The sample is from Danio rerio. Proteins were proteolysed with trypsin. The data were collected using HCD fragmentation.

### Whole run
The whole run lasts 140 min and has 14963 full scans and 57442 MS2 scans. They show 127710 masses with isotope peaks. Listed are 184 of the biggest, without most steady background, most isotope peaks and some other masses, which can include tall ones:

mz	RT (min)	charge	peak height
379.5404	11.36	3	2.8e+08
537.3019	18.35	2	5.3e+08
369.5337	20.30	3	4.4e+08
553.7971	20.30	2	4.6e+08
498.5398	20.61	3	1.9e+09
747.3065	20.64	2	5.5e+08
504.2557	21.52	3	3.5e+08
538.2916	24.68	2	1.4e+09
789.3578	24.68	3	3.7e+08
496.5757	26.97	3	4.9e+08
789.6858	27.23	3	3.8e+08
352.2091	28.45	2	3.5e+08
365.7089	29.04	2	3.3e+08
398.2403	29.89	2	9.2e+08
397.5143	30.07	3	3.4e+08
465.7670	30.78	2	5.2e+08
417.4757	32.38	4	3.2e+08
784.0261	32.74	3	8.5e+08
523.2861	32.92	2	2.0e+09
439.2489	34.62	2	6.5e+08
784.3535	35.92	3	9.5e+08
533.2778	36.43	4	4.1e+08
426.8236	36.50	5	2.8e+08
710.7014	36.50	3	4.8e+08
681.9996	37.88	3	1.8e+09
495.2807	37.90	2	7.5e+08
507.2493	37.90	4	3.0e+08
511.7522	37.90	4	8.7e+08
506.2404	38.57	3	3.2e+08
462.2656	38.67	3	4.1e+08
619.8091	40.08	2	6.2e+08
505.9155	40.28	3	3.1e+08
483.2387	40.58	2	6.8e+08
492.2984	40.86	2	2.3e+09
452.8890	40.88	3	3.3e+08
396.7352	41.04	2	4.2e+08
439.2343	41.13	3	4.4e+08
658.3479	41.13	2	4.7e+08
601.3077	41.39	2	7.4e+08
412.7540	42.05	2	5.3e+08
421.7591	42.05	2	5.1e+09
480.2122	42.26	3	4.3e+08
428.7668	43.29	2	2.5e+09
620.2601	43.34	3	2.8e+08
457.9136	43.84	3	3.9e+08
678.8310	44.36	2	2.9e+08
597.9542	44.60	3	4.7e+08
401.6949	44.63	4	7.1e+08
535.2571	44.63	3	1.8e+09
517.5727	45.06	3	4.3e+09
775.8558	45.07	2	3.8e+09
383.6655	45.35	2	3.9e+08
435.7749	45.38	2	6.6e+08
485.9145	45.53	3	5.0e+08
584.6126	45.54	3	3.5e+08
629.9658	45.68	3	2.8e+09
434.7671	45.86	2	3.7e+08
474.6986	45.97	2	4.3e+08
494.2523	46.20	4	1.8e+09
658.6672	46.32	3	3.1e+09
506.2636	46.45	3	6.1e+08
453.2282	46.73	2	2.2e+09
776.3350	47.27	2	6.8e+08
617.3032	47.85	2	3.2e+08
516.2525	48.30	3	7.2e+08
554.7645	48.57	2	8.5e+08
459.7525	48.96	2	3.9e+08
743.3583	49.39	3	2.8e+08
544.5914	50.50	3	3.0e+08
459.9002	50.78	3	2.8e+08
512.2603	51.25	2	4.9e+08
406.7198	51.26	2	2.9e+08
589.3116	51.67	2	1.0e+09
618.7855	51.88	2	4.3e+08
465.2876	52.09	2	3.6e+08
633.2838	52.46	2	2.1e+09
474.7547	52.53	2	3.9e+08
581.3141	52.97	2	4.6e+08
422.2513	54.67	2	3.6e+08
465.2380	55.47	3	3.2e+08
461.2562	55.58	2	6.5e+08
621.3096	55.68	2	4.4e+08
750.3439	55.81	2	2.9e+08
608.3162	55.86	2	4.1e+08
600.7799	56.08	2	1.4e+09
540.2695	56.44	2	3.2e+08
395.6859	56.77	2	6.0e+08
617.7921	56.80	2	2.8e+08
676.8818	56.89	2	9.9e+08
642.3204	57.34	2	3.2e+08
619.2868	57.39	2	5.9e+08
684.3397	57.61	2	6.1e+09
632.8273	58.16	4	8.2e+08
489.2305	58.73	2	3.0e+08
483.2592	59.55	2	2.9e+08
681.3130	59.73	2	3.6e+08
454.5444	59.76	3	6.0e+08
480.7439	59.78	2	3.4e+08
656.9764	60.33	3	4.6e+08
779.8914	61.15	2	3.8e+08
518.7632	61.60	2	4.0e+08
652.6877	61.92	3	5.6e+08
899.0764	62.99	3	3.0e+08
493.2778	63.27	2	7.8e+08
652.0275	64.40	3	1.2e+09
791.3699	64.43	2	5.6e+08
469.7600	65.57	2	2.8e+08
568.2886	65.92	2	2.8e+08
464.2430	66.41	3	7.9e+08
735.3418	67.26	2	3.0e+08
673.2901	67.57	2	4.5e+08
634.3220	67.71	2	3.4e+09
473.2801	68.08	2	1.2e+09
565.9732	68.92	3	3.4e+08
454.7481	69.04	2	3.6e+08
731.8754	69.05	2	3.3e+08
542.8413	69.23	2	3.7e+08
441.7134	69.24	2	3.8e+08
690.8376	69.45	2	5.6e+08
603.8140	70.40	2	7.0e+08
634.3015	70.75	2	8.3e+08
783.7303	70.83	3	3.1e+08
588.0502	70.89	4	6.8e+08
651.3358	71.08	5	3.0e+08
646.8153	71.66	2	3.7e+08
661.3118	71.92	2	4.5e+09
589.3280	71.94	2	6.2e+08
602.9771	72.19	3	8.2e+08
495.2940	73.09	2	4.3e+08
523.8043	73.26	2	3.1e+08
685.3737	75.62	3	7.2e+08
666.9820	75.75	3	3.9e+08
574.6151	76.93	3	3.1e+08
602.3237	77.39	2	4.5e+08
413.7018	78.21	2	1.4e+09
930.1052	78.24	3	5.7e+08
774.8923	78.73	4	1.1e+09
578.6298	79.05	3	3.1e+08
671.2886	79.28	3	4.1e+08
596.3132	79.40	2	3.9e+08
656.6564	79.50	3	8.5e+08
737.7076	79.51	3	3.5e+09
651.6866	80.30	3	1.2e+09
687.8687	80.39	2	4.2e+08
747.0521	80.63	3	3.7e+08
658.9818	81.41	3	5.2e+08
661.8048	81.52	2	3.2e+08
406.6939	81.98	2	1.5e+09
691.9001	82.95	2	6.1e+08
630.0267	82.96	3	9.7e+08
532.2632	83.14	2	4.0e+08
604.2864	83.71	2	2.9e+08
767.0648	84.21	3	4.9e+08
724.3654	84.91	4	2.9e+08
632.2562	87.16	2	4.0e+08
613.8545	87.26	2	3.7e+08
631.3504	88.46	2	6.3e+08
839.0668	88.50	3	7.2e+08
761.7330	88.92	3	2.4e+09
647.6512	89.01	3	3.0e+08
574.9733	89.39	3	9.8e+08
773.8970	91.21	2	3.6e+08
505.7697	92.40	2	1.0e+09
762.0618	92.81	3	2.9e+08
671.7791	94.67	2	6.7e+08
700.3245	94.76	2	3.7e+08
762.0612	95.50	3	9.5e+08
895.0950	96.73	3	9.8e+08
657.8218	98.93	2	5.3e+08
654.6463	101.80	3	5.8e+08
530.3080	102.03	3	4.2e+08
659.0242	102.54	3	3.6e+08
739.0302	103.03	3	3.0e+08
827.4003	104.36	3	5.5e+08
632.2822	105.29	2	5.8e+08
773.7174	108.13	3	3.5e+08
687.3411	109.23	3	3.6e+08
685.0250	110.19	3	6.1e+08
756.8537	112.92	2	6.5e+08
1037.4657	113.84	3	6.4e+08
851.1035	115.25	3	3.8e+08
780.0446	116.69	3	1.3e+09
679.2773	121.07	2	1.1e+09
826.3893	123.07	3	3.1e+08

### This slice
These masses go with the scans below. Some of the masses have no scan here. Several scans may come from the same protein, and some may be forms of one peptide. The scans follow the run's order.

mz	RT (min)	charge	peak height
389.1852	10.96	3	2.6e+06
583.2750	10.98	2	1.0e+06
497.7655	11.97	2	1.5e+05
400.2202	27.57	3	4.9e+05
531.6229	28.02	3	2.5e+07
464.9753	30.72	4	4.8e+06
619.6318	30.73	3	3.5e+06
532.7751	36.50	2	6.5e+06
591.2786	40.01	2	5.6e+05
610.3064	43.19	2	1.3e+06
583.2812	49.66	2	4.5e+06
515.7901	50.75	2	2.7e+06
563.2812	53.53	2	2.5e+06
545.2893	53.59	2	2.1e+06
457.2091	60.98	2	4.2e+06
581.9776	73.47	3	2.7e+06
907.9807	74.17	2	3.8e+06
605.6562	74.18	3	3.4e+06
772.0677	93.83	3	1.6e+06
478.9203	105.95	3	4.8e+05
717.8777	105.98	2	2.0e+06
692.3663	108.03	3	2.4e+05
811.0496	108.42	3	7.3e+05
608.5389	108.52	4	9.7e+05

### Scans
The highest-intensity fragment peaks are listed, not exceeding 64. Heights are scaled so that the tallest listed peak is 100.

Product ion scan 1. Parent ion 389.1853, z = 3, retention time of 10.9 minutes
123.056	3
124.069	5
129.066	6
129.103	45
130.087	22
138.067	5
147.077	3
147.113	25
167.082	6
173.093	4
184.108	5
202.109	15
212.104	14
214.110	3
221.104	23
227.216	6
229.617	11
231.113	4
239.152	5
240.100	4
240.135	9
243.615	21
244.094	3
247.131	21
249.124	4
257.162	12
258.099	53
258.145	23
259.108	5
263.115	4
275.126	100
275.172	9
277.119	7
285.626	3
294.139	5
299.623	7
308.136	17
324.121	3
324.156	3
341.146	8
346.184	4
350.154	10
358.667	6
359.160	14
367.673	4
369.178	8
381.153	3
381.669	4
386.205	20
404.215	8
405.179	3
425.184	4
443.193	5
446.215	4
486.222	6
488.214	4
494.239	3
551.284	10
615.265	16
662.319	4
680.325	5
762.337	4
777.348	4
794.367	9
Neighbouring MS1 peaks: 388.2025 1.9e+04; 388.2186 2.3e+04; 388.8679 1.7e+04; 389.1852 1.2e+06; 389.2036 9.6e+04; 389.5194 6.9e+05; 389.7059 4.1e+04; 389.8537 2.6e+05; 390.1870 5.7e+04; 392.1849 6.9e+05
Fragment matches: [(147.11, "y1+ +K"), (275.17, "y2+ +Q"), (404.22, "y3+ +E"), (551.28, "y4+ +F"), (680.33, "y5+ +E"), (794.37, "y6+ +N"), (446.22, "y7++ +P"), (275.13, "b2+ +HH"), (138.07, "b2++"), (486.22, "b4+ +PN"), (243.62, "b4++"), (615.27, "b5+ +E"), (308.14, "b5++"), (762.34, "b6+ +F"), (381.67, "b6++"), (129.10, "y1-H2O+"), (130.09, "y1-NH3+"), (257.16, "y2-H2O+"), (258.15, "y2-NH3+"), (386.21, "y3-H2O+"), (662.32, "y5-H2O+"), (777.35, "y6-NH3+"), (299.62, "b5-NH3++"), (247.13, "a2+"), (184.11, "internal-PN-CO"), (212.10, "internal-PN"), (244.09, "internal-NE"), (249.12, "internal-EF-CO"), (259.11, "internal-EF-H2O"), (277.12, "internal-EF"), (341.15, "internal-PNE"), (405.18, "internal-FEQ"), (488.21, "internal-PNEF")]
Rank 1: HHPNEFEQK
Assignment confidence: very strong, 99%
Also possible: none
Source protein: NADH dehydrogenase [ubiquinone] 1 subunit C2 (ndufc2, Q5BJK4)

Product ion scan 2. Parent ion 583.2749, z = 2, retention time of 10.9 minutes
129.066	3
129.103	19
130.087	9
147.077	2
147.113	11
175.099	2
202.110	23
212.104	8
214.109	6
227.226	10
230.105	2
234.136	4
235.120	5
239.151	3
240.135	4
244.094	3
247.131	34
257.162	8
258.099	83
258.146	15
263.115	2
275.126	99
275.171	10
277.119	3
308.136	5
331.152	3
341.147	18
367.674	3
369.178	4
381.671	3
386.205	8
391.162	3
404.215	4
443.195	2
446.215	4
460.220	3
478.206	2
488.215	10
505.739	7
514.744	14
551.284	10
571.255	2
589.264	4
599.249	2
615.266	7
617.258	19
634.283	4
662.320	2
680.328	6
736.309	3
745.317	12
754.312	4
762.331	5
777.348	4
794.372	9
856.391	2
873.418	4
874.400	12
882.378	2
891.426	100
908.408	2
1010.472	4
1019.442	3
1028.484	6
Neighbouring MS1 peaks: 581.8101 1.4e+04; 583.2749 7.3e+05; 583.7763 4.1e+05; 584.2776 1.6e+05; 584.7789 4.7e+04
The same neutral mass as scan 1, at another charge and at about the same time. The peaks in common include scan 1's b6++, y1+, y2+, y3+, y4+, y5+, y6+ and y7++.
Fragment matches: [(147.11, "y1+ +K"), (275.17, "y2+ +Q"), (404.22, "y3+ +E"), (551.28, "y4+ +F"), (680.33, "y5+ +E"), (794.37, "y6+ +N"), (891.43, "y7+ +P"), (446.22, "y7++"), (1028.48, "y8+ +H"), (514.74, "y8++"), (275.13, "b2+ +HH"), (615.27, "b5+ +PNE"), (308.14, "b5++"), (762.33, "b6+ +F"), (381.67, "b6++"), (1019.44, "b8+ +EQ"), (129.10, "y1-H2O+"), (130.09, "y1-NH3+"), (257.16, "y2-H2O+"), (258.15, "y2-NH3+"), (386.21, "y3-H2O+"), (662.32, "y5-H2O+"), (777.35, "y6-NH3+"), (873.42, "y7-H2O+"), (874.40, "y7-NH3+"), (1010.47, "y8-H2O+"), (505.74, "y8-H2O++"), (247.13, "a2+"), (212.10, "internal-PN"), (235.12, "internal-HP"), (244.09, "internal-NE"), (277.12, "internal-EF"), (341.15, "internal-PNE"), (391.16, "internal-NEF"), (478.21, "internal-HPNE"), (488.22, "internal-PNEF"), (617.26, "internal-PNEFE"), (745.32, "internal-PNEFEQ")]
Rank 1: HHPNEFEQK
Assignment confidence: very strong, 99%
Also possible: none
Source protein: NADH dehydrogenase [ubiquinone] 1 subunit C2 (ndufc2, Q5BJK4)

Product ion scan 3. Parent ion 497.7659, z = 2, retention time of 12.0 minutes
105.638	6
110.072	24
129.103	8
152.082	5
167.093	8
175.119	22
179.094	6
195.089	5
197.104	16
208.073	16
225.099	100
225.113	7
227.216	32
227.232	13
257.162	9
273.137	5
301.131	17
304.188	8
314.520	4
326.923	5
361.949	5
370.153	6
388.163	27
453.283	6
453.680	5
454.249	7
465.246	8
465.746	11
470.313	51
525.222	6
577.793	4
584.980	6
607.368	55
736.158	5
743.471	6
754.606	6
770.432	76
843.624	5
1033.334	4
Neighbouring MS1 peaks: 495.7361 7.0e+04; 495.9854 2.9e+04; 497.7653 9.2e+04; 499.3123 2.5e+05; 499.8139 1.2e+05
Fragment matches: [(175.12, "y1+ +R"), (470.31, "y4+ +PVV"), (607.37, "y5+ +H"), (304.19, "y5++"), (770.43, "y6+ +Y"), (454.25, "y7++ +H"), (225.10, "b2+ +SH"), (388.16, "b3+ +Y"), (525.22, "b4+ +H"), (257.16, "y2-NH3+"), (453.28, "y4-NH3+"), (370.15, "b3-H2O+"), (197.10, "a2+"), (273.14, "internal-HY-CO"), (301.13, "internal-HY"), (110.07, "Imm-H")]
Rank 1: SHYHPVVR
Assignment confidence: very strong, 99%
Also possible: none
Source protein: Nucleolar complex protein 3 homolog (noc3l, Q6DRN3)

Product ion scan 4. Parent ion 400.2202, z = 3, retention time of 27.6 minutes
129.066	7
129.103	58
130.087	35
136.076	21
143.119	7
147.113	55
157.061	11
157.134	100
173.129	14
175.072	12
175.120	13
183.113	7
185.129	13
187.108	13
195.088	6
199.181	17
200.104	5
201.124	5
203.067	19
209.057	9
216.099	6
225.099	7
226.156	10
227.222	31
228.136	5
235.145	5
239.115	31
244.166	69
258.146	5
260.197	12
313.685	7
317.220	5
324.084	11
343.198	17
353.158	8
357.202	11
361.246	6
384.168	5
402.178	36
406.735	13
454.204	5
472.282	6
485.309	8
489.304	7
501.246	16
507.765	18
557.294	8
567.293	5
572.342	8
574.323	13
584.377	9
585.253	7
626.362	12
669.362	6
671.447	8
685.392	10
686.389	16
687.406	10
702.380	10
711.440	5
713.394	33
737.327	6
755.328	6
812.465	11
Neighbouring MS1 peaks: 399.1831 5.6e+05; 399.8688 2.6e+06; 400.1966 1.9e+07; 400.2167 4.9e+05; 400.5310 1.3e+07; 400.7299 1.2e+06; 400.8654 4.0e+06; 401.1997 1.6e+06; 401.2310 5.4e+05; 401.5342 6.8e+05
Fragment matches: [(147.11, "y1+ +K"), (260.20, "y2+ +L"), (361.25, "y3+ +T"), (489.30, "y4+ +Q"), (626.36, "y5+ +H"), (313.69, "y5++"), (713.39, "y6+ +S"), (357.20, "y6++"), (812.47, "y7+ +V"), (406.74, "y7++"), (507.77, "y9++ +SD"), (185.13, "b2+ +AI"), (129.10, "y1-H2O+"), (130.09, "y1-NH3+"), (472.28, "y4-NH3+"), (157.13, "a2+"), (244.17, "a3+"), (173.13, "internal-IS-CO"), (175.07, "internal-SD-CO"), (183.11, "internal-IS-H2O"), (187.11, "internal-VS"), (201.12, "internal-IS"), (203.07, "internal-SD"), (225.10, "internal-SH"), (343.20, "internal-QTL"), (353.16, "internal-SHQ"), (454.20, "internal-SHQT")]
Rank 1: AISDVSHQTLK
Assignment confidence: very strong, 99%
Also possible: none
Source protein: Nucleolar complex protein 3 homolog (noc3l, Q6DRN3)

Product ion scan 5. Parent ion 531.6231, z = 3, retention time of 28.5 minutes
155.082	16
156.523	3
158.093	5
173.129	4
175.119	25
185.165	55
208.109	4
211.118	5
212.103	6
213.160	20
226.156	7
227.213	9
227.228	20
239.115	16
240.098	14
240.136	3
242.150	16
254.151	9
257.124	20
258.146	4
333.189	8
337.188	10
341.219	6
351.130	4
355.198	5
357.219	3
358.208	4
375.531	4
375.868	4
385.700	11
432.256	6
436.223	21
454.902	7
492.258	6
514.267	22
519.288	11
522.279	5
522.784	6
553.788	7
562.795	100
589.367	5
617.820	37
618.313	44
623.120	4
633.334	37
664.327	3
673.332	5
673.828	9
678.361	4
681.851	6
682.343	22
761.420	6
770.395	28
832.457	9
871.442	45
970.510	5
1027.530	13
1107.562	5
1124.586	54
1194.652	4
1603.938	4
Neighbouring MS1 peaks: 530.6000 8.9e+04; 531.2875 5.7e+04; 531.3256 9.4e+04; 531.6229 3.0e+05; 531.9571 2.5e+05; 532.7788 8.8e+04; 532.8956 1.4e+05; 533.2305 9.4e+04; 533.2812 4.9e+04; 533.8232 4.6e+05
Fragment matches: [(175.12, "y1+ +R"), (333.19, "y3+ +GT"), (432.26, "y4+ +V"), (519.29, "y5+ +S"), (633.33, "y6+ +N"), (770.40, "y7+ +H"), (385.70, "y7++"), (871.44, "y8+ +T"), (436.22, "y8++"), (970.51, "y9+ +V"), (1027.53, "y10+ +G"), (514.27, "y10++"), (1124.59, "y11+ +P"), (562.80, "y11++"), (213.16, "b2+ +VL"), (341.22, "b3+ +Q"), (158.09, "y1-NH3+"), (1107.56, "y11-NH3+"), (553.79, "y11-H2O++"), (617.82, "y12-H2O++"), (618.31, "y12-NH3++"), (681.85, "y13-H2O++"), (682.34, "y13-NH3++"), (185.17, "a2+"), (155.08, "internal-PG"), (211.12, "internal-TH-CO"), (239.12, "internal-TH"), (240.14, "internal-GVT-H2O"), (242.15, "internal-LQ"), (254.15, "internal-PGV"), (257.12, "internal-QQ"), (258.15, "internal-GVT"), (355.20, "internal-PGVT"), (492.26, "internal-PGVTH")]
Rank 1: VLQQPGVTHNSVGTR
Assignment confidence: very strong, 99%
Also possible: none
Source protein: Pyrroline-5-carboxylate reductase (pycr1b, F1RDD0)

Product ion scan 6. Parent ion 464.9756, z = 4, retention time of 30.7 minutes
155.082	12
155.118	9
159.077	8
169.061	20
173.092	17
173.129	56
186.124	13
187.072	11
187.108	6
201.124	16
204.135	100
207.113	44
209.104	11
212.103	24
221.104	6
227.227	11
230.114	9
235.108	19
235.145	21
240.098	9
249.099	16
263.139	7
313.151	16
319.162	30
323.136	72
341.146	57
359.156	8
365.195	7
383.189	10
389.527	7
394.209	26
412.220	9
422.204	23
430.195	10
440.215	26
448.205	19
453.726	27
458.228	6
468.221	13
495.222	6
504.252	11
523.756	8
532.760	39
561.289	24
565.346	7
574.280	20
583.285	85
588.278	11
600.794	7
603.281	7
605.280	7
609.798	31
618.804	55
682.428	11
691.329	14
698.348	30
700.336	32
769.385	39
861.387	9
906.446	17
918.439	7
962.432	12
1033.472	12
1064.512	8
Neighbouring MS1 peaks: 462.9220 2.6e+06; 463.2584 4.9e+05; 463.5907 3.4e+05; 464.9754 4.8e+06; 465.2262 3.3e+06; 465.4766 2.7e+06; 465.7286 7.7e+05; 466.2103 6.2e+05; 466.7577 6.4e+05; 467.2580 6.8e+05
Fragment matches: [(204.14, "y2+ +GK"), (319.16, "y3+ +D"), (448.21, "y4+ +E"), (561.29, "y5+ +L"), (698.35, "y6+ +H"), (769.39, "y7+ +A"), (906.45, "y8+ +H"), (453.73, "y8++"), (504.25, "y9++ +T"), (1064.51, "y10+ +G"), (532.76, "y10++"), (583.29, "y11++ +T"), (618.80, "y12++ +A"), (700.34, "y13++ +Y"), (187.07, "b2+ +EG"), (359.16, "b4+ +AT"), (458.23, "b5+ +V"), (186.12, "y2-H2O+"), (187.11, "y2-NH3+"), (430.20, "y4-H2O+"), (523.76, "y10-H2O++"), (574.28, "y11-H2O++"), (609.80, "y12-H2O++"), (691.33, "y13-H2O++"), (169.06, "b2-H2O+"), (240.10, "b3-H2O+"), (341.15, "b4-H2O+"), (440.22, "b5-H2O+"), (603.28, "b6-H2O+"), (159.08, "a2+"), (230.11, "a3+"), (155.08, "internal-AT-H2O"), (173.09, "internal-AT"), (173.13, "internal-TV-CO"), (201.12, "internal-TV"), (207.11, "internal-YA-CO"), (209.10, "internal-HA"), (235.11, "internal-YA"), (235.15, "internal-VY-CO"), (263.14, "internal-VY"), (495.22, "internal-HLED")]
Rank 1: EGATVYATGTHAHLEDGK
Assignment confidence: very strong, 99%
Also possible: none
Source protein: Pyrroline-5-carboxylate reductase (pycr1b, F1RDD0)

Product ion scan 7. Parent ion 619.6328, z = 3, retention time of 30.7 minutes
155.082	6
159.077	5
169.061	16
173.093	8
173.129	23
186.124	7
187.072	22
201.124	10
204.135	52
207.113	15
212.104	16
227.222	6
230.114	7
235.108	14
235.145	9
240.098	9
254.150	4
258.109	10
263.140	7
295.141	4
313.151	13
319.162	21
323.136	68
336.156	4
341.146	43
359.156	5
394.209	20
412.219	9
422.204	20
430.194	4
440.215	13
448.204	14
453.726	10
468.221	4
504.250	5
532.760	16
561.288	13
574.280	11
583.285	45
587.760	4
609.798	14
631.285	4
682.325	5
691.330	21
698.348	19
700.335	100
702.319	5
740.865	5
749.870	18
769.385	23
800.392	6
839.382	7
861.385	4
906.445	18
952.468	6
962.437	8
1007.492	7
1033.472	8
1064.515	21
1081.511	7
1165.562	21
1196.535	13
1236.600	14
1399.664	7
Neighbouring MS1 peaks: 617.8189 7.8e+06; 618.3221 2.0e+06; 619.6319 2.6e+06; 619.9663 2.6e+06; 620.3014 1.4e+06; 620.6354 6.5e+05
Same neutral mass as scan 6, in a different charge state and at about the same time. Shared peaks include that scan's y7+, y8+, y8++, y9++, y10+, y10++, y11++ and y13++.
Fragment matches: [(204.14, "y2+ +GK"), (319.16, "y3+ +D"), (448.20, "y4+ +E"), (561.29, "y5+ +L"), (698.35, "y6+ +H"), (769.39, "y7+ +A"), (906.45, "y8+ +H"), (453.73, "y8++"), (1007.49, "y9+ +T"), (504.25, "y9++"), (1064.52, "y10+ +G"), (532.76, "y10++"), (1165.56, "y11+ +T"), (583.29, "y11++"), (1236.60, "y12+ +A"), (1399.66, "y13+ +Y"), (700.34, "y13++"), (749.87, "y14++ +V"), (800.39, "y15++ +T"), (187.07, "b2+ +EG"), (258.11, "b3+ +A"), (359.16, "b4+ +T"), (186.12, "y2-H2O+"), (430.19, "y4-H2O+"), (574.28, "y11-H2O++"), (609.80, "y12-H2O++"), (691.33, "y13-H2O++"), (740.87, "y14-H2O++"), (169.06, "b2-H2O+"), (240.10, "b3-H2O+"), (341.15, "b4-H2O+"), (440.22, "b5-H2O+"), (159.08, "a2+"), (230.11, "a3+"), (155.08, "internal-AT-H2O"), (173.09, "internal-AT"), (173.13, "internal-TV-CO"), (201.12, "internal-TV"), (207.11, "internal-YA-CO"), (235.11, "internal-YA"), (235.15, "internal-VY-CO"), (263.14, "internal-VY"), (336.16, "internal-YAT")]
Rank 1: EGATVYATGTHAHLEDGK
Assignment confidence: very strong, 99%
Also possible: none
Source protein: Pyrroline-5-carboxylate reductase (pycr1b, F1RDD0)

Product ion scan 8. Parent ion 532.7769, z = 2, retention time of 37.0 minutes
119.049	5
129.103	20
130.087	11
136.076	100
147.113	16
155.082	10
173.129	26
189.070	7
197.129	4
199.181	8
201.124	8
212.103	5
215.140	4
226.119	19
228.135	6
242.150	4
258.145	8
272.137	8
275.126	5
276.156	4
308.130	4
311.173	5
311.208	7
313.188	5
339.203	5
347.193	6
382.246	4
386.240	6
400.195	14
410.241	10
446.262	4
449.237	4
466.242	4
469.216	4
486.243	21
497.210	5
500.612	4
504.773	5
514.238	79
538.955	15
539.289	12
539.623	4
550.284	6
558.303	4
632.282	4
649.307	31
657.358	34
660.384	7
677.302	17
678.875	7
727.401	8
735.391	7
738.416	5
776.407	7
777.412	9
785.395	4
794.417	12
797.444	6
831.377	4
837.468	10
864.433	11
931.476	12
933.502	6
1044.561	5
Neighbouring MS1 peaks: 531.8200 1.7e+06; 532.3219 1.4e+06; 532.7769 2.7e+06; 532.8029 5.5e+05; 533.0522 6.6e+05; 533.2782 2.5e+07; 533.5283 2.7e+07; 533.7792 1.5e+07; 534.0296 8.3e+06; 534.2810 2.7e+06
Fragment matches: [(147.11, "y1+ +K"), (449.24, "y4+ +TSN"), (550.28, "y5+ +T"), (777.41, "y7+ +NL"), (933.50, "y9+ +GV"), (189.07, "b2+ +MG"), (129.10, "y1-H2O+"), (130.09, "y1-NH3+")]
Rank 1: MGVNLTTSNK
Assignment confidence: strong, 90%
Also possible: none
Source protein: Pyrroline-5-carboxylate reductase (pycr1b, F1RDD0)
Probably co-isolated: RDQNYPGAIAIHHPNVAEK (4+, m/z 533.28): b2+ 272.14, y2+ 276.16, y3+ 347.19, b3+ 400.20, y4+ 446.26, b4+ 514.24, y6+ 657.36, b5+ 677.30, y7+ 794.42, b7+ 831.38, y8+ 931.48, y9+ 1044.56

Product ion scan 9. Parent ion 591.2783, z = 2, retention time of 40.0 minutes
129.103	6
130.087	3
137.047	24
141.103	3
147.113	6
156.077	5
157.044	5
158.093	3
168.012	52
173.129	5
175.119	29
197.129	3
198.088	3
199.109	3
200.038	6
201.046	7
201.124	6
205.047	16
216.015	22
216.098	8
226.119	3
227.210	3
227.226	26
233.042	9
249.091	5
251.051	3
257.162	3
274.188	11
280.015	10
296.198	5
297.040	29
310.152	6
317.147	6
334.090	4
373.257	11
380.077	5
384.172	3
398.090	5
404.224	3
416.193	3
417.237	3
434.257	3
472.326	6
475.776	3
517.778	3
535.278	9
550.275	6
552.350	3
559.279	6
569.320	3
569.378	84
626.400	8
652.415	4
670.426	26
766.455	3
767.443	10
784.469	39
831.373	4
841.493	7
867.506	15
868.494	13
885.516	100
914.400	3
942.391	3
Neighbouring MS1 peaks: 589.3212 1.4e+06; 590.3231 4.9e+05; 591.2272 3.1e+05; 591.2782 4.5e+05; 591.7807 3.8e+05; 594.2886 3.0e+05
Fragment matches: [(175.12, "y1+ +R"), (274.19, "y2+ +V"), (373.26, "y3+ +V"), (472.33, "y4+ +V"), (569.38, "y5+ +P"), (670.43, "y6+ +T"), (784.47, "y7+ +N"), (885.52, "y8+ +T"), (297.04, "b2+ +C[+45.9877]M[+15.9949]"), (398.09, "b3+ +T"), (158.09, "y1-NH3+"), (257.16, "y2-NH3+"), (552.35, "y5-NH3+"), (652.42, "y6-H2O+"), (766.46, "y7-H2O+"), (767.44, "y7-NH3+"), (867.51, "y8-H2O+"), (868.49, "y8-NH3+"), (434.26, "y8-H2O++"), (233.04, "b2-CH4SO+"), (334.09, "b3-CH4SO+"), (380.08, "b3-H2O+"), (559.28, "precursor-CH4SO++"), (197.13, "internal-PV"), (198.09, "internal-TN-H2O"), (199.11, "internal-TP"), (216.10, "internal-TN"), (249.09, "internal-M[+15.9949]T"), (296.20, "internal-PVV"), (317.15, "internal-TNT")]
Rank 1: C[+45.9877]M[+15.9949]TNTPVVVR
Assignment confidence: strong, 90%
Also possible: none
Source protein: Pyrroline-5-carboxylate reductase (pycr1b, F1RDD0)

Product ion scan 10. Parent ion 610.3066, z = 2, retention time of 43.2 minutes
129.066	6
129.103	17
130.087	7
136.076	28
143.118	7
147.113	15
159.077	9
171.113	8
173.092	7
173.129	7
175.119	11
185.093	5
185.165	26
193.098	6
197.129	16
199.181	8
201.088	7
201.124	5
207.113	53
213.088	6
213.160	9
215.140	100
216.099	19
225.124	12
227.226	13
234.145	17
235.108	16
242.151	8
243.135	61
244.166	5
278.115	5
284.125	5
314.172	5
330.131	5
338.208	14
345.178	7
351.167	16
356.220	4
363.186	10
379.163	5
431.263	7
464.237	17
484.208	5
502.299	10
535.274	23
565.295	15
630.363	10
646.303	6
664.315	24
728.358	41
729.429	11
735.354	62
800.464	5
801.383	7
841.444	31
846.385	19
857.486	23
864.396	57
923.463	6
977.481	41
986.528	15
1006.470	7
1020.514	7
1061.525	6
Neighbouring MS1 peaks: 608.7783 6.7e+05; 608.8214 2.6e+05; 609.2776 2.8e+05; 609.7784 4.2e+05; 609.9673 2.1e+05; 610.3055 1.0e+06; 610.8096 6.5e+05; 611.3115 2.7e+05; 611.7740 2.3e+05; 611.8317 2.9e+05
Fragment matches: [(147.11, "y1+ +K"), (234.15, "y2+ +S"), (363.19, "y3+ +E"), (464.24, "y4+ +T"), (535.27, "y5+ +A"), (664.32, "y6+ +E"), (735.35, "y7+ +A"), (864.40, "y8+ +E"), (977.48, "y9+ +L"), (243.14, "b2+ +EL"), (356.22, "b3+ +L"), (129.10, "y1-H2O+"), (130.09, "y1-NH3+"), (345.18, "y3-H2O+"), (646.30, "y6-H2O+"), (846.39, "y8-H2O+"), (225.12, "b2-H2O+"), (338.21, "b3-H2O+"), (215.14, "a2+"), (173.09, "internal-AT"), (201.09, "internal-EA"), (314.17, "internal-LEA"), (330.13, "internal-EAE")]
Rank 1: ELLEAEATESK
Assignment confidence: very strong, 99%
Also possible: none
Source protein: Nucleolar complex protein 3 homolog (noc3l, Q6DRN3)

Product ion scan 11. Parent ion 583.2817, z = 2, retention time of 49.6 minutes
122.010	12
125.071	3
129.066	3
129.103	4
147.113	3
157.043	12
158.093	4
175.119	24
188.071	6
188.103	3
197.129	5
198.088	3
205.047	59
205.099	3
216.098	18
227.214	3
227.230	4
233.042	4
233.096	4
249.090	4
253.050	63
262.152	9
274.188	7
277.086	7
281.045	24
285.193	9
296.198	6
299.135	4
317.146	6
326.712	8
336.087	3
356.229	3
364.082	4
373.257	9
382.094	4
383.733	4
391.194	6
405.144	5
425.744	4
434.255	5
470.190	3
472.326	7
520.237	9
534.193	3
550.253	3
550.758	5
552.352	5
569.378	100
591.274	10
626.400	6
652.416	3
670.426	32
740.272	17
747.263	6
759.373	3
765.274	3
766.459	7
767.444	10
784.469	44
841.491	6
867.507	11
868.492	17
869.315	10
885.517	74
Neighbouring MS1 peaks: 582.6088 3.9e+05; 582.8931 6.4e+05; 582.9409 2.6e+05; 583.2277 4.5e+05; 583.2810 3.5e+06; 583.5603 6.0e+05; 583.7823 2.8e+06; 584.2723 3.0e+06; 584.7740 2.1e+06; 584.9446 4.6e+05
Relative to scan 9, this peptide measures about 15.99 Da lighter. The peaks in common include scan 9's y1+, y2+, y3+, y4+, y5+, y6+, y7+ and y8+. Moved by the same mass: that scan's b2+ to 281.05, b3+ to 382.09.
Fragment matches: [(175.12, "y1+ +R"), (274.19, "y2+ +V"), (373.26, "y3+ +V"), (472.33, "y4+ +V"), (569.38, "y5+ +P"), (285.19, "y5++"), (670.43, "y6+ +T"), (784.47, "y7+ +N"), (885.52, "y8+ +T"), (281.05, "b2+ +C[+45.9877]M"), (382.09, "b3+ +T"), (158.09, "y1-NH3+"), (356.23, "y3-NH3+"), (552.35, "y5-NH3+"), (652.42, "y6-H2O+"), (326.71, "y6-H2O++"), (766.46, "y7-H2O+"), (767.44, "y7-NH3+"), (383.73, "y7-H2O++"), (867.51, "y8-H2O+"), (868.49, "y8-NH3+"), (434.26, "y8-H2O++"), (364.08, "b3-H2O+"), (122.01, "a1+"), (253.05, "a2+"), (188.10, "internal-TN-CO"), (197.13, "internal-PV"), (198.09, "internal-TN-H2O"), (216.10, "internal-TN"), (233.10, "internal-MT"), (296.20, "internal-PVV"), (299.14, "internal-TNT-H2O"), (317.15, "internal-TNT")]
Rank 1: C[+45.9877]MTNTPVVVR
Assignment confidence: strong, 90%
Also possible: none
Source protein: Pyrroline-5-carboxylate reductase (pycr1b, F1RDD0)

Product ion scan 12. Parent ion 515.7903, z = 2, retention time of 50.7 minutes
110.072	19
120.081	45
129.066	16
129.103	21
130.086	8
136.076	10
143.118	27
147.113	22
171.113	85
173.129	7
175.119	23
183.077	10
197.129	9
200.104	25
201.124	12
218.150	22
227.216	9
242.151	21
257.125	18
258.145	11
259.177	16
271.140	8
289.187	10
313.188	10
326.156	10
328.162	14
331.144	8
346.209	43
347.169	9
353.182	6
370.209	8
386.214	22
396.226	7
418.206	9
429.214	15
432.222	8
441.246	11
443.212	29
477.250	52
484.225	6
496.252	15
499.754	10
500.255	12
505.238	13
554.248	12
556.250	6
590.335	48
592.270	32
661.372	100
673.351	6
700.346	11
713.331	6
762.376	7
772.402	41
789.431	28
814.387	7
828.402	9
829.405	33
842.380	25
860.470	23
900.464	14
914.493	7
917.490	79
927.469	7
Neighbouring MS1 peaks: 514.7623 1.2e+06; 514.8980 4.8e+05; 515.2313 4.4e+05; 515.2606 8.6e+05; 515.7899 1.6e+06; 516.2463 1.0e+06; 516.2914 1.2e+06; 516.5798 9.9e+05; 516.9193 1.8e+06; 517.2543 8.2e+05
Fragment matches: [(147.11, "y1+ +K"), (218.15, "y2+ +A"), (289.19, "y3+ +A"), (346.21, "y4+ +G"), (477.25, "y5+ +M"), (590.34, "y6+ +L"), (661.37, "y7+ +A"), (789.43, "y8+ +Q"), (860.47, "y9+ +A"), (917.49, "y10+ +G"), (171.11, "b2+ +LG"), (242.15, "b3+ +A"), (370.21, "b4+ +Q"), (441.25, "b5+ +A"), (129.10, "y1-H2O+"), (130.09, "y1-NH3+"), (201.12, "y2-NH3+"), (772.40, "y8-NH3+"), (900.46, "y10-NH3+"), (353.18, "b4-NH3+"), (143.12, "a2+"), (129.07, "internal-GA"), (200.10, "internal-AQ"), (257.13, "internal-GAQ"), (271.14, "internal-AQA"), (313.19, "internal-QAL"), (328.16, "internal-GAQA"), (331.14, "internal-MGAA")]
Rank 1: LGAQALMGAAK
Assignment confidence: very strong, 99%
Also possible: none
Source protein: Pyrroline-5-carboxylate reductase (pycr1b, F1RDD0)

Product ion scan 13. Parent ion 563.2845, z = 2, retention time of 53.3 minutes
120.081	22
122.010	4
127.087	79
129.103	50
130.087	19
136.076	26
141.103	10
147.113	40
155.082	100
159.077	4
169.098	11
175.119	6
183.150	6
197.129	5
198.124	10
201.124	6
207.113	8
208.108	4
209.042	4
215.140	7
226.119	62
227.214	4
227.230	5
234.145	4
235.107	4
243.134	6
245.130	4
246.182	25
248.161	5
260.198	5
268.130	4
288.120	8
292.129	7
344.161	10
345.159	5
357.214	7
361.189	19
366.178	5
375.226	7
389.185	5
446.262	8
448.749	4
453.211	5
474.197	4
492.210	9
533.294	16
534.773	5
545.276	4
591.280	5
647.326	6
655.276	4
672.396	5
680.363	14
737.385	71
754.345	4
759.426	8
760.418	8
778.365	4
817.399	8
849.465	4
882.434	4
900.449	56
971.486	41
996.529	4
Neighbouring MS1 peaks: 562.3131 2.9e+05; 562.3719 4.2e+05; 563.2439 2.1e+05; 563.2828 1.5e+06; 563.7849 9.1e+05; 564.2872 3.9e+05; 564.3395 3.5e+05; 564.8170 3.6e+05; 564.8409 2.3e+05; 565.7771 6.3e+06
Fragment matches: [(147.11, "y1+ +K"), (246.18, "y2+ +V"), (375.23, "y3+ +E"), (446.26, "y4+ +A"), (533.29, "y5+ +S"), (680.36, "y6+ +F"), (737.39, "y7+ +G"), (900.45, "y8+ +Y"), (971.49, "y9+ +A"), (534.77, "y10++ +P"), (155.08, "b2+ +GP"), (226.12, "b3+ +A"), (389.19, "b4+ +Y"), (129.10, "y1-H2O+"), (130.09, "y1-NH3+"), (357.21, "y3-H2O+"), (882.43, "y8-H2O+"), (208.11, "b3-H2O+"), (127.09, "a2+"), (198.12, "a3+"), (361.19, "a4+"), (141.10, "internal-PA-CO"), (159.08, "internal-SA"), (169.10, "internal-PA"), (207.11, "internal-AY-CO"), (235.11, "internal-AY"), (288.12, "internal-SAE"), (292.13, "internal-AYG"), (120.08, "Imm-F"), (136.08, "Imm-Y")]
Rank 1: GPAYGFSAEVK
Assignment confidence: very strong, 99%
Also possible: none
Source protein: Calponin (cnn2, A0A8M9Q784)

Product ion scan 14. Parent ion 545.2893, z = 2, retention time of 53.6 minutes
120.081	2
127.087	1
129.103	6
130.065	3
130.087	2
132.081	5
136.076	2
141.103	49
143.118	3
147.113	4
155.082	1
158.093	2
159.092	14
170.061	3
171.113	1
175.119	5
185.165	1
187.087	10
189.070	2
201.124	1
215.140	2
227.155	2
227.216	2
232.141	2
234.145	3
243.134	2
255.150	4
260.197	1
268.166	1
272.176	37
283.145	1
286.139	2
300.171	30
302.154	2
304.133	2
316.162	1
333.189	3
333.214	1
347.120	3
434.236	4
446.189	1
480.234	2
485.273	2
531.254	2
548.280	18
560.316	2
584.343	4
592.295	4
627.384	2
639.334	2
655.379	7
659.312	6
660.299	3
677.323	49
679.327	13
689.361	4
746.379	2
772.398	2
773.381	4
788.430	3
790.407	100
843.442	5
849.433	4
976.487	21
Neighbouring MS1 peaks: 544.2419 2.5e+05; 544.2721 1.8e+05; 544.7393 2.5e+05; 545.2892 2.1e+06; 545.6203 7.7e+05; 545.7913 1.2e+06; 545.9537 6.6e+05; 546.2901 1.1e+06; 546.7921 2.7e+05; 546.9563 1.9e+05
Fragment matches: [(175.12, "y1+ +R"), (232.14, "y2+ +G"), (333.19, "y3+ +T"), (434.24, "y4+ +T"), (548.28, "y5+ +N"), (677.32, "y6+ +E"), (790.41, "y7+ +I"), (976.49, "y8+ +W"), (300.17, "b2+ +IW"), (158.09, "y1-NH3+"), (316.16, "y3-NH3+"), (531.25, "y5-NH3+"), (659.31, "y6-H2O+"), (660.30, "y6-NH3+"), (772.40, "y7-H2O+"), (773.38, "y7-NH3+"), (480.23, "y8-NH3++"), (272.18, "a2+"), (215.14, "internal-IE-CO"), (243.13, "internal-IE"), (446.19, "internal-ENTT"), (159.09, "Imm-W")]
Rank 1: IWIENTTGR
Assignment confidence: very strong, 99%
Also possible: none
Source protein: Calponin (cnn2, A0A8M9Q784)

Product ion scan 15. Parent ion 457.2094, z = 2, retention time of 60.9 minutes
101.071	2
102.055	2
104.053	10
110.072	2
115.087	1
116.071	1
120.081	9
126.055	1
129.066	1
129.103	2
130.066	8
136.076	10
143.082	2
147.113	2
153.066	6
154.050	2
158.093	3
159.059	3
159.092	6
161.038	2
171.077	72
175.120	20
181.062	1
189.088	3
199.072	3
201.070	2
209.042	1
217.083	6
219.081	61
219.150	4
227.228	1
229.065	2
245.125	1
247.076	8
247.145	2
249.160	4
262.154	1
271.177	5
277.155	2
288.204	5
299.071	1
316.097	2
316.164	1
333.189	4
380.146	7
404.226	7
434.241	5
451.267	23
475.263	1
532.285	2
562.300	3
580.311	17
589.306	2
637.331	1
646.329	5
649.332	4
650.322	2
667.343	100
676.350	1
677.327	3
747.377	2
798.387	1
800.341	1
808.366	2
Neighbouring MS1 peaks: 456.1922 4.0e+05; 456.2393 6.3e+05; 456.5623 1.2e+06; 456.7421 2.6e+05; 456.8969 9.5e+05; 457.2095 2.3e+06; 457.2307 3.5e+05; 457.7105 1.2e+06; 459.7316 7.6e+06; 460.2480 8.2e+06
Fragment matches: [(175.12, "y1+ +R"), (288.20, "y2+ +I"), (451.27, "y3+ +Y"), (580.31, "y4+ +E"), (667.34, "y5+ +S"), (798.39, "y6+ +M"), (247.08, "b2+ +DM"), (158.09, "y1-NH3+"), (271.18, "y2-NH3+"), (434.24, "y3-NH3+"), (562.30, "y4-H2O+"), (649.33, "y5-H2O+"), (650.32, "y5-NH3+"), (229.07, "b2-H2O+"), (316.10, "b3-H2O+"), (219.08, "a2+"), (189.09, "internal-SE-CO"), (199.07, "internal-SE-H2O"), (217.08, "internal-SE"), (249.16, "internal-YI-CO"), (277.16, "internal-YI"), (380.15, "internal-SEY"), (102.06, "Imm-E"), (104.05, "Imm-M"), (136.08, "Imm-Y")]
Rank 1: DMSEYIR
Assignment confidence: strong, 95%
Also possible: none
Source protein: NADH dehydrogenase [ubiquinone] 1 subunit C2 (ndufc2, Q5BJK4)
Probably co-isolated: VFTSWTGGGAAASR (3+, m/z 456.56): b2+ 247.15, y2+ 262.15, y3+ 333.19, y4+ 404.23, y5+ 475.26, y6+ 532.29, y7+ 589.31, y8+ 646.33, y9+ 747.38

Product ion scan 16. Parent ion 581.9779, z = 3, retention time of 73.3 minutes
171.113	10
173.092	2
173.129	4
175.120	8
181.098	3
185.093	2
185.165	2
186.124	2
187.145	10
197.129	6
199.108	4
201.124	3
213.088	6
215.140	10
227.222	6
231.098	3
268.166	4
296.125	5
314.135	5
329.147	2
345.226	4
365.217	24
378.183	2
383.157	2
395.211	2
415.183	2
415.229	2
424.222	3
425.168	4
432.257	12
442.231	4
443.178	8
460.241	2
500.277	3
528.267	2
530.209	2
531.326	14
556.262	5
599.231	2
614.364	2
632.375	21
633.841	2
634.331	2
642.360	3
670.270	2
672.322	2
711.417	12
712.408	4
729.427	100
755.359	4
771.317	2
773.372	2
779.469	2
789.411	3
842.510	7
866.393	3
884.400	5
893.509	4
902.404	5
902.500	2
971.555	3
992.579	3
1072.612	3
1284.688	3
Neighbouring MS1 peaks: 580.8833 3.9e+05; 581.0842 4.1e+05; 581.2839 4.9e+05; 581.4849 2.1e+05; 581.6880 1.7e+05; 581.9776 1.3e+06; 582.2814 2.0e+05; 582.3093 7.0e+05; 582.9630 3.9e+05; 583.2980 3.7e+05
Fragment matches: [(175.12, "y1+ +R"), (345.23, "y3+ +GL"), (432.26, "y4+ +S"), (531.33, "y5+ +V"), (632.38, "y6+ +T"), (729.43, "y7+ +P"), (365.22, "y7++"), (842.51, "y8+ +L"), (971.56, "y9+ +E"), (1072.61, "y10+ +T"), (1284.69, "y12+ +PD"), (215.14, "b2+ +IT"), (460.24, "b5+ +ASS"), (672.32, "b7+ +PD"), (773.37, "b8+ +T"), (415.23, "y4-NH3+"), (614.36, "y6-H2O+"), (711.42, "y7-H2O+"), (712.41, "y7-NH3+"), (633.84, "y12-H2O++"), (634.33, "y12-NH3++"), (197.13, "b2-H2O+"), (268.17, "b3-H2O+"), (442.23, "b5-H2O+"), (755.36, "b8-H2O+"), (884.40, "b9-H2O+"), (187.15, "a2+"), (171.11, "internal-GL"), (173.09, "internal-TA"), (173.13, "internal-TV-CO"), (181.10, "internal-PT-H2O"), (185.09, "internal-SP"), (199.11, "internal-PT"), (201.12, "internal-TV"), (213.09, "internal-PD"), (231.10, "internal-TE"), (296.13, "internal-PDT-H2O"), (314.14, "internal-PDT"), (443.18, "internal-PDTE"), (556.26, "internal-PDTEL")]
Rank 1: ITASSPDTELPTVSGLR
Assignment confidence: very strong, 99%
Also possible: none
Source protein: Pyrroline-5-carboxylate reductase (pycr1b, F1RDD0)

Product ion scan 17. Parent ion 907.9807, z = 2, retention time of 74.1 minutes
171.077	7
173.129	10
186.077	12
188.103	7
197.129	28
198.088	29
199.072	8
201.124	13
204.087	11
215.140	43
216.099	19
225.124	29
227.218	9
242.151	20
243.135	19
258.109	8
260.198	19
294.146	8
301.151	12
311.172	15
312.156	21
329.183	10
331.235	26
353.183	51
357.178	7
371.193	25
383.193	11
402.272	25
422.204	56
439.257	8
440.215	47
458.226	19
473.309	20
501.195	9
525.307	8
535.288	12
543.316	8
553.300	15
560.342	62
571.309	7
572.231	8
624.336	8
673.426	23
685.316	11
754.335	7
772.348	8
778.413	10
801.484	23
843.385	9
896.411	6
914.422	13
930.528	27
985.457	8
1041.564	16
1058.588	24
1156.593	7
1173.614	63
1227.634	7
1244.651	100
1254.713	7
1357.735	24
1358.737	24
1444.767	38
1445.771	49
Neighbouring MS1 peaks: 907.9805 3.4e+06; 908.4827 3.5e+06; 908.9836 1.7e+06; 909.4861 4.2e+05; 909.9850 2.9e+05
Fragment matches: [(260.20, "y2+ +IK"), (331.24, "y3+ +A"), (402.27, "y4+ +A"), (473.31, "y5+ +A"), (560.34, "y6+ +S"), (673.43, "y7+ +I"), (801.48, "y8+ +Q"), (930.53, "y9+ +E"), (1058.59, "y10+ +Q"), (1173.61, "y11+ +D"), (1244.65, "y12+ +A"), (1357.74, "y13+ +L"), (1444.77, "y14+ +S"), (243.14, "b2+ +EL"), (371.19, "b3+ +Q"), (458.23, "b4+ +S"), (571.31, "b5+ +L"), (543.32, "y6-NH3+"), (1041.56, "y10-NH3+"), (1156.59, "y11-NH3+"), (1227.63, "y12-NH3+"), (225.12, "b2-H2O+"), (353.18, "b3-H2O+"), (440.22, "b4-H2O+"), (553.30, "b5-H2O+"), (624.34, "b6-H2O+"), (215.14, "a2+"), (173.13, "internal-SL-CO"), (188.10, "internal-QS-CO"), (198.09, "internal-QS-H2O"), (201.12, "internal-SL"), (216.10, "internal-QS"), (242.15, "internal-LQ"), (258.11, "internal-QE"), (301.15, "internal-SAAA"), (311.17, "internal-LQS-H2O"), (329.18, "internal-LQS"), (501.20, "internal-DQEQ"), (1358.74, "y13+ isotope"), (1445.77, "y14+ isotope")]
Rank 1: ELQSLADQEQISAAAIK
Assignment confidence: very strong, 99%
Also possible: none
Source protein: Pyrroline-5-carboxylate reductase (pycr1b, F1RDD0)

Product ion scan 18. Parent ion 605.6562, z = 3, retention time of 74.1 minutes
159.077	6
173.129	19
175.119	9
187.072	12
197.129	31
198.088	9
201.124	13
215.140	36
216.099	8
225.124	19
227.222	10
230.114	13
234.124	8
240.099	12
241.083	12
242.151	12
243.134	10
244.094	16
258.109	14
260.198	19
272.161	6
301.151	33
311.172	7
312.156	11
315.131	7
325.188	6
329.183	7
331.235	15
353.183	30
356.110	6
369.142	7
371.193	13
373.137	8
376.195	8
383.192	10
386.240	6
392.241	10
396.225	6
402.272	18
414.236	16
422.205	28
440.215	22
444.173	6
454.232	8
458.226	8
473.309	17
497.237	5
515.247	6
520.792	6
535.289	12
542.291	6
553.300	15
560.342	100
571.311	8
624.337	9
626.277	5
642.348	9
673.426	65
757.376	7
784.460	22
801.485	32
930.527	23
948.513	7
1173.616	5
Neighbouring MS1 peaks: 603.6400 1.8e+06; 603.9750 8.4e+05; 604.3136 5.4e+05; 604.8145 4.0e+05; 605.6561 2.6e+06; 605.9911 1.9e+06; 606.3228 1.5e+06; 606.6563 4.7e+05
The same neutral mass as scan 17, in a different charge state and at about the same time. The peaks in common include that scan's y3+, y4+, y5+, y6+, y7+, y8+, y9+ and y11+.
Fragment matches: [(260.20, "y2+ +IK"), (331.24, "y3+ +A"), (402.27, "y4+ +A"), (473.31, "y5+ +A"), (560.34, "y6+ +S"), (673.43, "y7+ +I"), (801.49, "y8+ +Q"), (930.53, "y9+ +E"), (1173.62, "y11+ +DQ"), (243.13, "b2+ +EL"), (371.19, "b3+ +Q"), (458.23, "b4+ +S"), (571.31, "b5+ +L"), (642.35, "b6+ +A"), (757.38, "b7+ +D"), (272.16, "y6-NH3++"), (784.46, "y8-NH3+"), (392.24, "y8-H2O++"), (520.79, "y10-H2O++"), (225.12, "b2-H2O+"), (353.18, "b3-H2O+"), (440.22, "b4-H2O+"), (553.30, "b5-H2O+"), (624.34, "b6-H2O+"), (215.14, "a2+"), (159.08, "internal-SA"), (173.13, "internal-SL-CO"), (187.07, "internal-AD"), (198.09, "internal-QS-H2O"), (201.12, "internal-SL"), (216.10, "internal-QS"), (230.11, "internal-SAA"), (240.10, "internal-QE-H2O"), (242.15, "internal-LQ"), (244.09, "internal-DQ"), (258.11, "internal-QE"), (301.15, "internal-SAAA"), (311.17, "internal-LQS-H2O"), (315.13, "internal-ADQ"), (329.18, "internal-LQS"), (373.14, "internal-DQE"), (444.17, "internal-ADQE")]
Rank 1: ELQSLADQEQISAAAIK
Assignment confidence: very strong, 99%
Also possible: none
Source protein: Pyrroline-5-carboxylate reductase (pycr1b, F1RDD0)

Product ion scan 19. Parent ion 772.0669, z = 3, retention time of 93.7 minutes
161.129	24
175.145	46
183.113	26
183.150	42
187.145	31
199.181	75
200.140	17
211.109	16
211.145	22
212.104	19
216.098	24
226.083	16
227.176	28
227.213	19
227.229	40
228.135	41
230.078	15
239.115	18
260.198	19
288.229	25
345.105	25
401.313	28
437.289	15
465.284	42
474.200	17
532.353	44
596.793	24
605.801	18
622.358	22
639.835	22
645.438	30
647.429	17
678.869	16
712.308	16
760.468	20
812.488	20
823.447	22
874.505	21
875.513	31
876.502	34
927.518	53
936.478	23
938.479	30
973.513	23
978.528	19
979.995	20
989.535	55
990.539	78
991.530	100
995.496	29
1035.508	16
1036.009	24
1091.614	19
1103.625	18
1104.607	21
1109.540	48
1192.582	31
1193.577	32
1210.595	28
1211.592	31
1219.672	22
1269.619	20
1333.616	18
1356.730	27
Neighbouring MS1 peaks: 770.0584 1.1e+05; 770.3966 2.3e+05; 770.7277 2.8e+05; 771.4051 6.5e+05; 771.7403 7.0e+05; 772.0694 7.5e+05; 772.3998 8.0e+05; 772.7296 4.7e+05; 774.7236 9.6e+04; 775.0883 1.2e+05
Fragment matches: [(260.20, "y2+ +IK"), (622.36, "y5+ +TNF"), (978.53, "y8+ +ENL"), (1091.61, "y9+ +L"), (1219.67, "y10+ +Q"), (1356.73, "y11+ +H"), (678.87, "y11++"), (936.48, "y15++"), (980.00, "y16++ +S"), (228.14, "b2+ +IN"), (1035.51, "y17-NH3++"), (211.11, "b2-NH3+"), (200.14, "a2+"), (1036.01, "y17-NH3++ isotope")]
Rank 1: INQSSQNWHQLENLTNFIK
Assignment confidence: strong, 90%
Also possible: none
Source protein: Calponin (cnn2, A0A8M9Q784)

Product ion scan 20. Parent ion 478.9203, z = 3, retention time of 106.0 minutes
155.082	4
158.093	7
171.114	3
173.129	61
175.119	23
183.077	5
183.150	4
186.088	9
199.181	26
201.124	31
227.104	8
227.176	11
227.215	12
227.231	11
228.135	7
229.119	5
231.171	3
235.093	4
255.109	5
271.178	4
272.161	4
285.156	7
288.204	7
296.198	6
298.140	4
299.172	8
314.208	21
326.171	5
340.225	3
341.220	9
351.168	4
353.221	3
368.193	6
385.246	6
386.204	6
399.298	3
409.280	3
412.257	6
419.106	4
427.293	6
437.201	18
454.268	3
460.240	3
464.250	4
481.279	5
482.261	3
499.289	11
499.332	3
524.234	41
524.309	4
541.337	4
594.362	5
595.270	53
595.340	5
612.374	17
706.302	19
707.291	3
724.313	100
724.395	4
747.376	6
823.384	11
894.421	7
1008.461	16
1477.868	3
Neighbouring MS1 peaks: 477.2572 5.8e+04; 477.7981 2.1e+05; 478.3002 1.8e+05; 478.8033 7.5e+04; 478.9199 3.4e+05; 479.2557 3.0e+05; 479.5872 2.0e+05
Fragment matches: [(175.12, "y1+ +R"), (288.20, "y2+ +I"), (437.20, "y3+ +C[+45.9877]"), (524.23, "y4+ +S"), (595.27, "y5+ +A"), (298.14, "y5++"), (724.31, "y6+ +E"), (823.38, "y7+ +V"), (894.42, "y8+ +A"), (1008.46, "y9+ +N"), (201.12, "b2+ +SL"), (314.21, "b3+ +L"), (427.29, "b4+ +I"), (541.34, "b5+ +N"), (612.37, "b6+ +A"), (158.09, "y1-NH3+"), (271.18, "y2-NH3+"), (706.30, "y6-H2O+"), (707.29, "y6-NH3+"), (296.20, "b3-H2O+"), (409.28, "b4-H2O+"), (524.31, "b5-NH3+"), (594.36, "b6-H2O+"), (173.13, "a2+"), (399.30, "a4+"), (171.11, "internal-AV"), (186.09, "internal-NA"), (199.18, "internal-LL-CO"), (227.18, "internal-LL"), (228.14, "internal-IN"), (229.12, "internal-VE"), (285.16, "internal-NAV"), (299.17, "internal-INA"), (341.22, "internal-LIN"), (412.26, "internal-LINA")]
Rank 1: SLLINAVEASC[+45.9877]IR
Assignment confidence: strong, 90%
Also possible: none
Source protein: Pyrroline-5-carboxylate reductase (pycr1b, F1RDD0)

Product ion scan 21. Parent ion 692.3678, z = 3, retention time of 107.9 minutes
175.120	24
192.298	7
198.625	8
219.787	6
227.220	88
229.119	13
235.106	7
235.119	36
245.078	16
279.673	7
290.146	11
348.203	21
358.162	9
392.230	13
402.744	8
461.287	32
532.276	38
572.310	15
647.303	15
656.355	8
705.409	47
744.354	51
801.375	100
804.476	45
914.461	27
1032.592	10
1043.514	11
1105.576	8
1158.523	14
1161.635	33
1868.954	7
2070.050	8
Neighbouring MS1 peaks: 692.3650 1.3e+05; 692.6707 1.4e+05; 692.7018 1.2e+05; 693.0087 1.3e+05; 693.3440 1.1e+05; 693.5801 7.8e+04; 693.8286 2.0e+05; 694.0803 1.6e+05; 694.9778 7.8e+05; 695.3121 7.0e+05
Fragment matches: [(175.12, "y1+ +R"), (290.15, "y2+ +D"), (532.28, "y4+ +IE"), (647.30, "y5+ +D"), (744.35, "y6+ +P"), (801.38, "y7+ +G"), (914.46, "y8+ +I"), (1043.51, "y9+ +E"), (1158.52, "y10+ +D"), (235.12, "b2+ +PH"), (348.20, "b3+ +I"), (461.29, "b4+ +I"), (279.67, "b5++ +P"), (705.41, "b6+ +F"), (804.48, "b7+ +V"), (402.74, "b7++"), (1032.59, "b9+ +LD"), (1161.64, "b10+ +E"), (572.31, "b10-H2O++"), (229.12, "internal-LD"), (245.08, "internal-DE"), (358.16, "internal-LDE")]
Rank 1: PHIIPFVLDEIGPDIEDR
Assignment confidence: very strong, 99%
Also possible: none
Source protein: Pyrroline-5-carboxylate reductase (pycr1b, F1RDD0)

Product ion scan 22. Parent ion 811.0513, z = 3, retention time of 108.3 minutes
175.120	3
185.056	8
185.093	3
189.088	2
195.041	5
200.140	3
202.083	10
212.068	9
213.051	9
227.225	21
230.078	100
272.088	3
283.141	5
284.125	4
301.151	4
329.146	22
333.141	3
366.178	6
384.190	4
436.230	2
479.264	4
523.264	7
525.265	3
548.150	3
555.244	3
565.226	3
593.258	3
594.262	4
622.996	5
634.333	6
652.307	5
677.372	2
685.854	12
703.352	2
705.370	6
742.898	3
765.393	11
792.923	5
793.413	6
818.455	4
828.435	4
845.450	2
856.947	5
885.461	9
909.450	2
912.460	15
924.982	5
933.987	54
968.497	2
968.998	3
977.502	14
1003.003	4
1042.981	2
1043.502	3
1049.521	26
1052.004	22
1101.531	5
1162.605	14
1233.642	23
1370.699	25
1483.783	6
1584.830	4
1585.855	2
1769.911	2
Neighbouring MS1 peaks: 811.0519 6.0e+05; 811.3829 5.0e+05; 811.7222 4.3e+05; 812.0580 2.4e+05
Fragment matches: [(175.12, "y1+ +R"), (436.23, "y4+ +GGF"), (523.26, "y5+ +S"), (652.31, "y6+ +E"), (765.39, "y7+ +L"), (912.46, "y8+ +F"), (1049.52, "y9+ +H"), (525.27, "y9++"), (1162.61, "y10+ +L"), (1233.64, "y11+ +A"), (1370.70, "y12+ +H"), (685.85, "y12++"), (1483.78, "y13+ +I"), (1584.83, "y14+ +T"), (792.92, "y14++"), (828.44, "y15++ +A"), (856.95, "y16++ +G"), (1769.91, "y17+ +G"), (885.46, "y17++"), (933.99, "y18++ +P"), (977.50, "y19++ +S"), (1052.00, "y20++ +C[+45.9877]"), (1101.53, "y21++ +V"), (230.08, "b2+ +DN"), (329.15, "b3+ +V"), (924.98, "y18-H2O++"), (968.50, "y19-H2O++"), (969.00, "y19-NH3++"), (212.07, "b2-H2O+"), (213.05, "b2-NH3+"), (548.15, "b5-NH3+"), (202.08, "a2+"), (301.15, "a3+"), (185.09, "internal-SP"), (283.14, "internal-PGGA"), (384.19, "internal-PGGAT")]
Rank 1: DNVC[+45.9877]SPGGATIHALHFLESGGFR
Assignment confidence: strong, 90%
Also possible: none
Source protein: Pyrroline-5-carboxylate reductase (pycr1b, F1RDD0)

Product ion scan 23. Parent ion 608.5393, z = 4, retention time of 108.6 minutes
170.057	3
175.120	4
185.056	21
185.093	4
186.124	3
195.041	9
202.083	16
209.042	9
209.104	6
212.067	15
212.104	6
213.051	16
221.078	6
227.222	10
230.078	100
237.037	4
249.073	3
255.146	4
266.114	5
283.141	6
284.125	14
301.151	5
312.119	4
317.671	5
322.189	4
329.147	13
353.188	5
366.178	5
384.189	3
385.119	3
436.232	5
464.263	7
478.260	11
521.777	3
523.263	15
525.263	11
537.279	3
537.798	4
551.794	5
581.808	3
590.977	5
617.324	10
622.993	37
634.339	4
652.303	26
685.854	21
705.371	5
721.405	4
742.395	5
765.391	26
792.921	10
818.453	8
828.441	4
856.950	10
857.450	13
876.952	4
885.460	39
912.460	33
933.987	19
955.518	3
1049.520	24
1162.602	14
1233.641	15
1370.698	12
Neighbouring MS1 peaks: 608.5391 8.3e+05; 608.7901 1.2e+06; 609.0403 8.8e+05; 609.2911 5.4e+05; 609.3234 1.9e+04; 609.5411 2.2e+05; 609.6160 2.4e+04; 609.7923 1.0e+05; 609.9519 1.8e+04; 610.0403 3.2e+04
Same neutral mass as scan 22, in a different charge state and at about the same time. Recurring here: that scan's y11+, y12+, y12++, y14++, y15++, y16++, y17++ and y18++.
Fragment matches: [(175.12, "y1+ +R"), (322.19, "y2+ +F"), (436.23, "y4+ +GG"), (523.26, "y5+ +S"), (652.30, "y6+ +E"), (765.39, "y7+ +L"), (912.46, "y8+ +F"), (1049.52, "y9+ +H"), (525.26, "y9++"), (1162.60, "y10+ +L"), (581.81, "y10++"), (1233.64, "y11+ +A"), (617.32, "y11++"), (1370.70, "y12+ +H"), (685.85, "y12++"), (742.40, "y13++ +I"), (792.92, "y14++ +T"), (828.44, "y15++ +A"), (856.95, "y16++ +G"), (885.46, "y17++ +G"), (933.99, "y18++ +P"), (622.99, "y18+++"), (230.08, "b2+ +DN"), (329.15, "b3+ +V"), (876.95, "y17-NH3++"), (212.07, "b2-H2O+"), (213.05, "b2-NH3+"), (312.12, "b3-NH3+"), (202.08, "a2+"), (301.15, "a3+"), (185.09, "internal-SP"), (209.04, "internal-C[+45.9877]S-CO"), (209.10, "internal-HA"), (212.10, "internal-PGG"), (221.08, "internal-VC[+45.9877]-CO"), (237.04, "internal-C[+45.9877]S"), (249.07, "internal-VC[+45.9877]"), (283.14, "internal-PGGA"), (384.19, "internal-PGGAT"), (857.45, "y16++ isotope")]
Rank 1: DNVC[+45.9877]SPGGATIHALHFLESGGFR
Assignment confidence: strong, 90%
Also possible: none
Source protein: Pyrroline-5-carboxylate reductase (pycr1b, F1RDD0)

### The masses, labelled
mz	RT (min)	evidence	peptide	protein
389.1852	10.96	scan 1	HHPNEFEQK	ndufc2
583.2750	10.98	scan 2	HHPNEFEQK	ndufc2
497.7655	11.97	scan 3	SHYHPVVR	noc3l
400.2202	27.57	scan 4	AISDVSHQTLK	noc3l
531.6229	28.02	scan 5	VLQQPGVTHNSVGTR	pycr1b
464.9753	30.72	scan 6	EGATVYATGTHAHLEDGK	pycr1b
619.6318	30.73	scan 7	EGATVYATGTHAHLEDGK	pycr1b
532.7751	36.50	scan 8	MGVNLTTSNK	pycr1b
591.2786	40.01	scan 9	C[+45.9877]M[+15.9949]TNTPVVVR	pycr1b
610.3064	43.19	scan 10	ELLEAEATESK	noc3l
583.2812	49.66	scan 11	C[+45.9877]MTNTPVVVR	pycr1b
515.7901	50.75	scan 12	LGAQALMGAAK	pycr1b
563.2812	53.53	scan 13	GPAYGFSAEVK	cnn2
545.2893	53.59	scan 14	IWIENTTGR	cnn2
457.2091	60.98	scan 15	DMSEYIR	ndufc2
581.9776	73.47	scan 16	ITASSPDTELPTVSGLR	pycr1b
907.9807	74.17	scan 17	ELQSLADQEQISAAAIK	pycr1b
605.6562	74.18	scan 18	ELQSLADQEQISAAAIK	pycr1b
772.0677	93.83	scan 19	INQSSQNWHQLENLTNFIK	cnn2
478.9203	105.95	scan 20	SLLINAVEASC[+45.9877]IR	pycr1b
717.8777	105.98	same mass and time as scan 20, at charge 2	SLLINAVEASC[+45.9877]IR	pycr1b
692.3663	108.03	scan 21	PHIIPFVLDEIGPDIEDR	pycr1b
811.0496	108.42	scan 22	DNVC[+45.9877]SPGGATIHALHFLESGGFR	pycr1b
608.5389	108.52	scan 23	DNVC[+45.9877]SPGGATIHALHFLESGGFR	pycr1b

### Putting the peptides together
- Scans 1, 2 and 15: 2 peptides of NADH dehydrogenase [ubiquinone] 1 subunit C2 (ndufc2, Q5BJK4). These scans cover residues 79-94 of its 110 residues.
- Scans 3, 4 and 10: 3 peptides of Nucleolar complex protein 3 homolog (noc3l, Q6DRN3). These scans cover residues 54-64, 474-484 and 698-705 of its 800 residues.
- Scans 5, 6, 7, 8, 9, 11, 12, 16, 17, 18, 20, 21, 22 and 23: 10 peptides of Pyrroline-5-carboxylate reductase (pycr1b, F1RDD0). These scans cover residues 30-46, 48-57, 72-89, 120-147, 205-215, 229-264, 267-283 and 290-304 of its 317 residues.
- Scans 13, 14 and 19: 3 peptides of Calponin (cnn2, A0A8M9Q784). These scans cover residues 8-18, 35-43 and 74-92 of its 337 residues.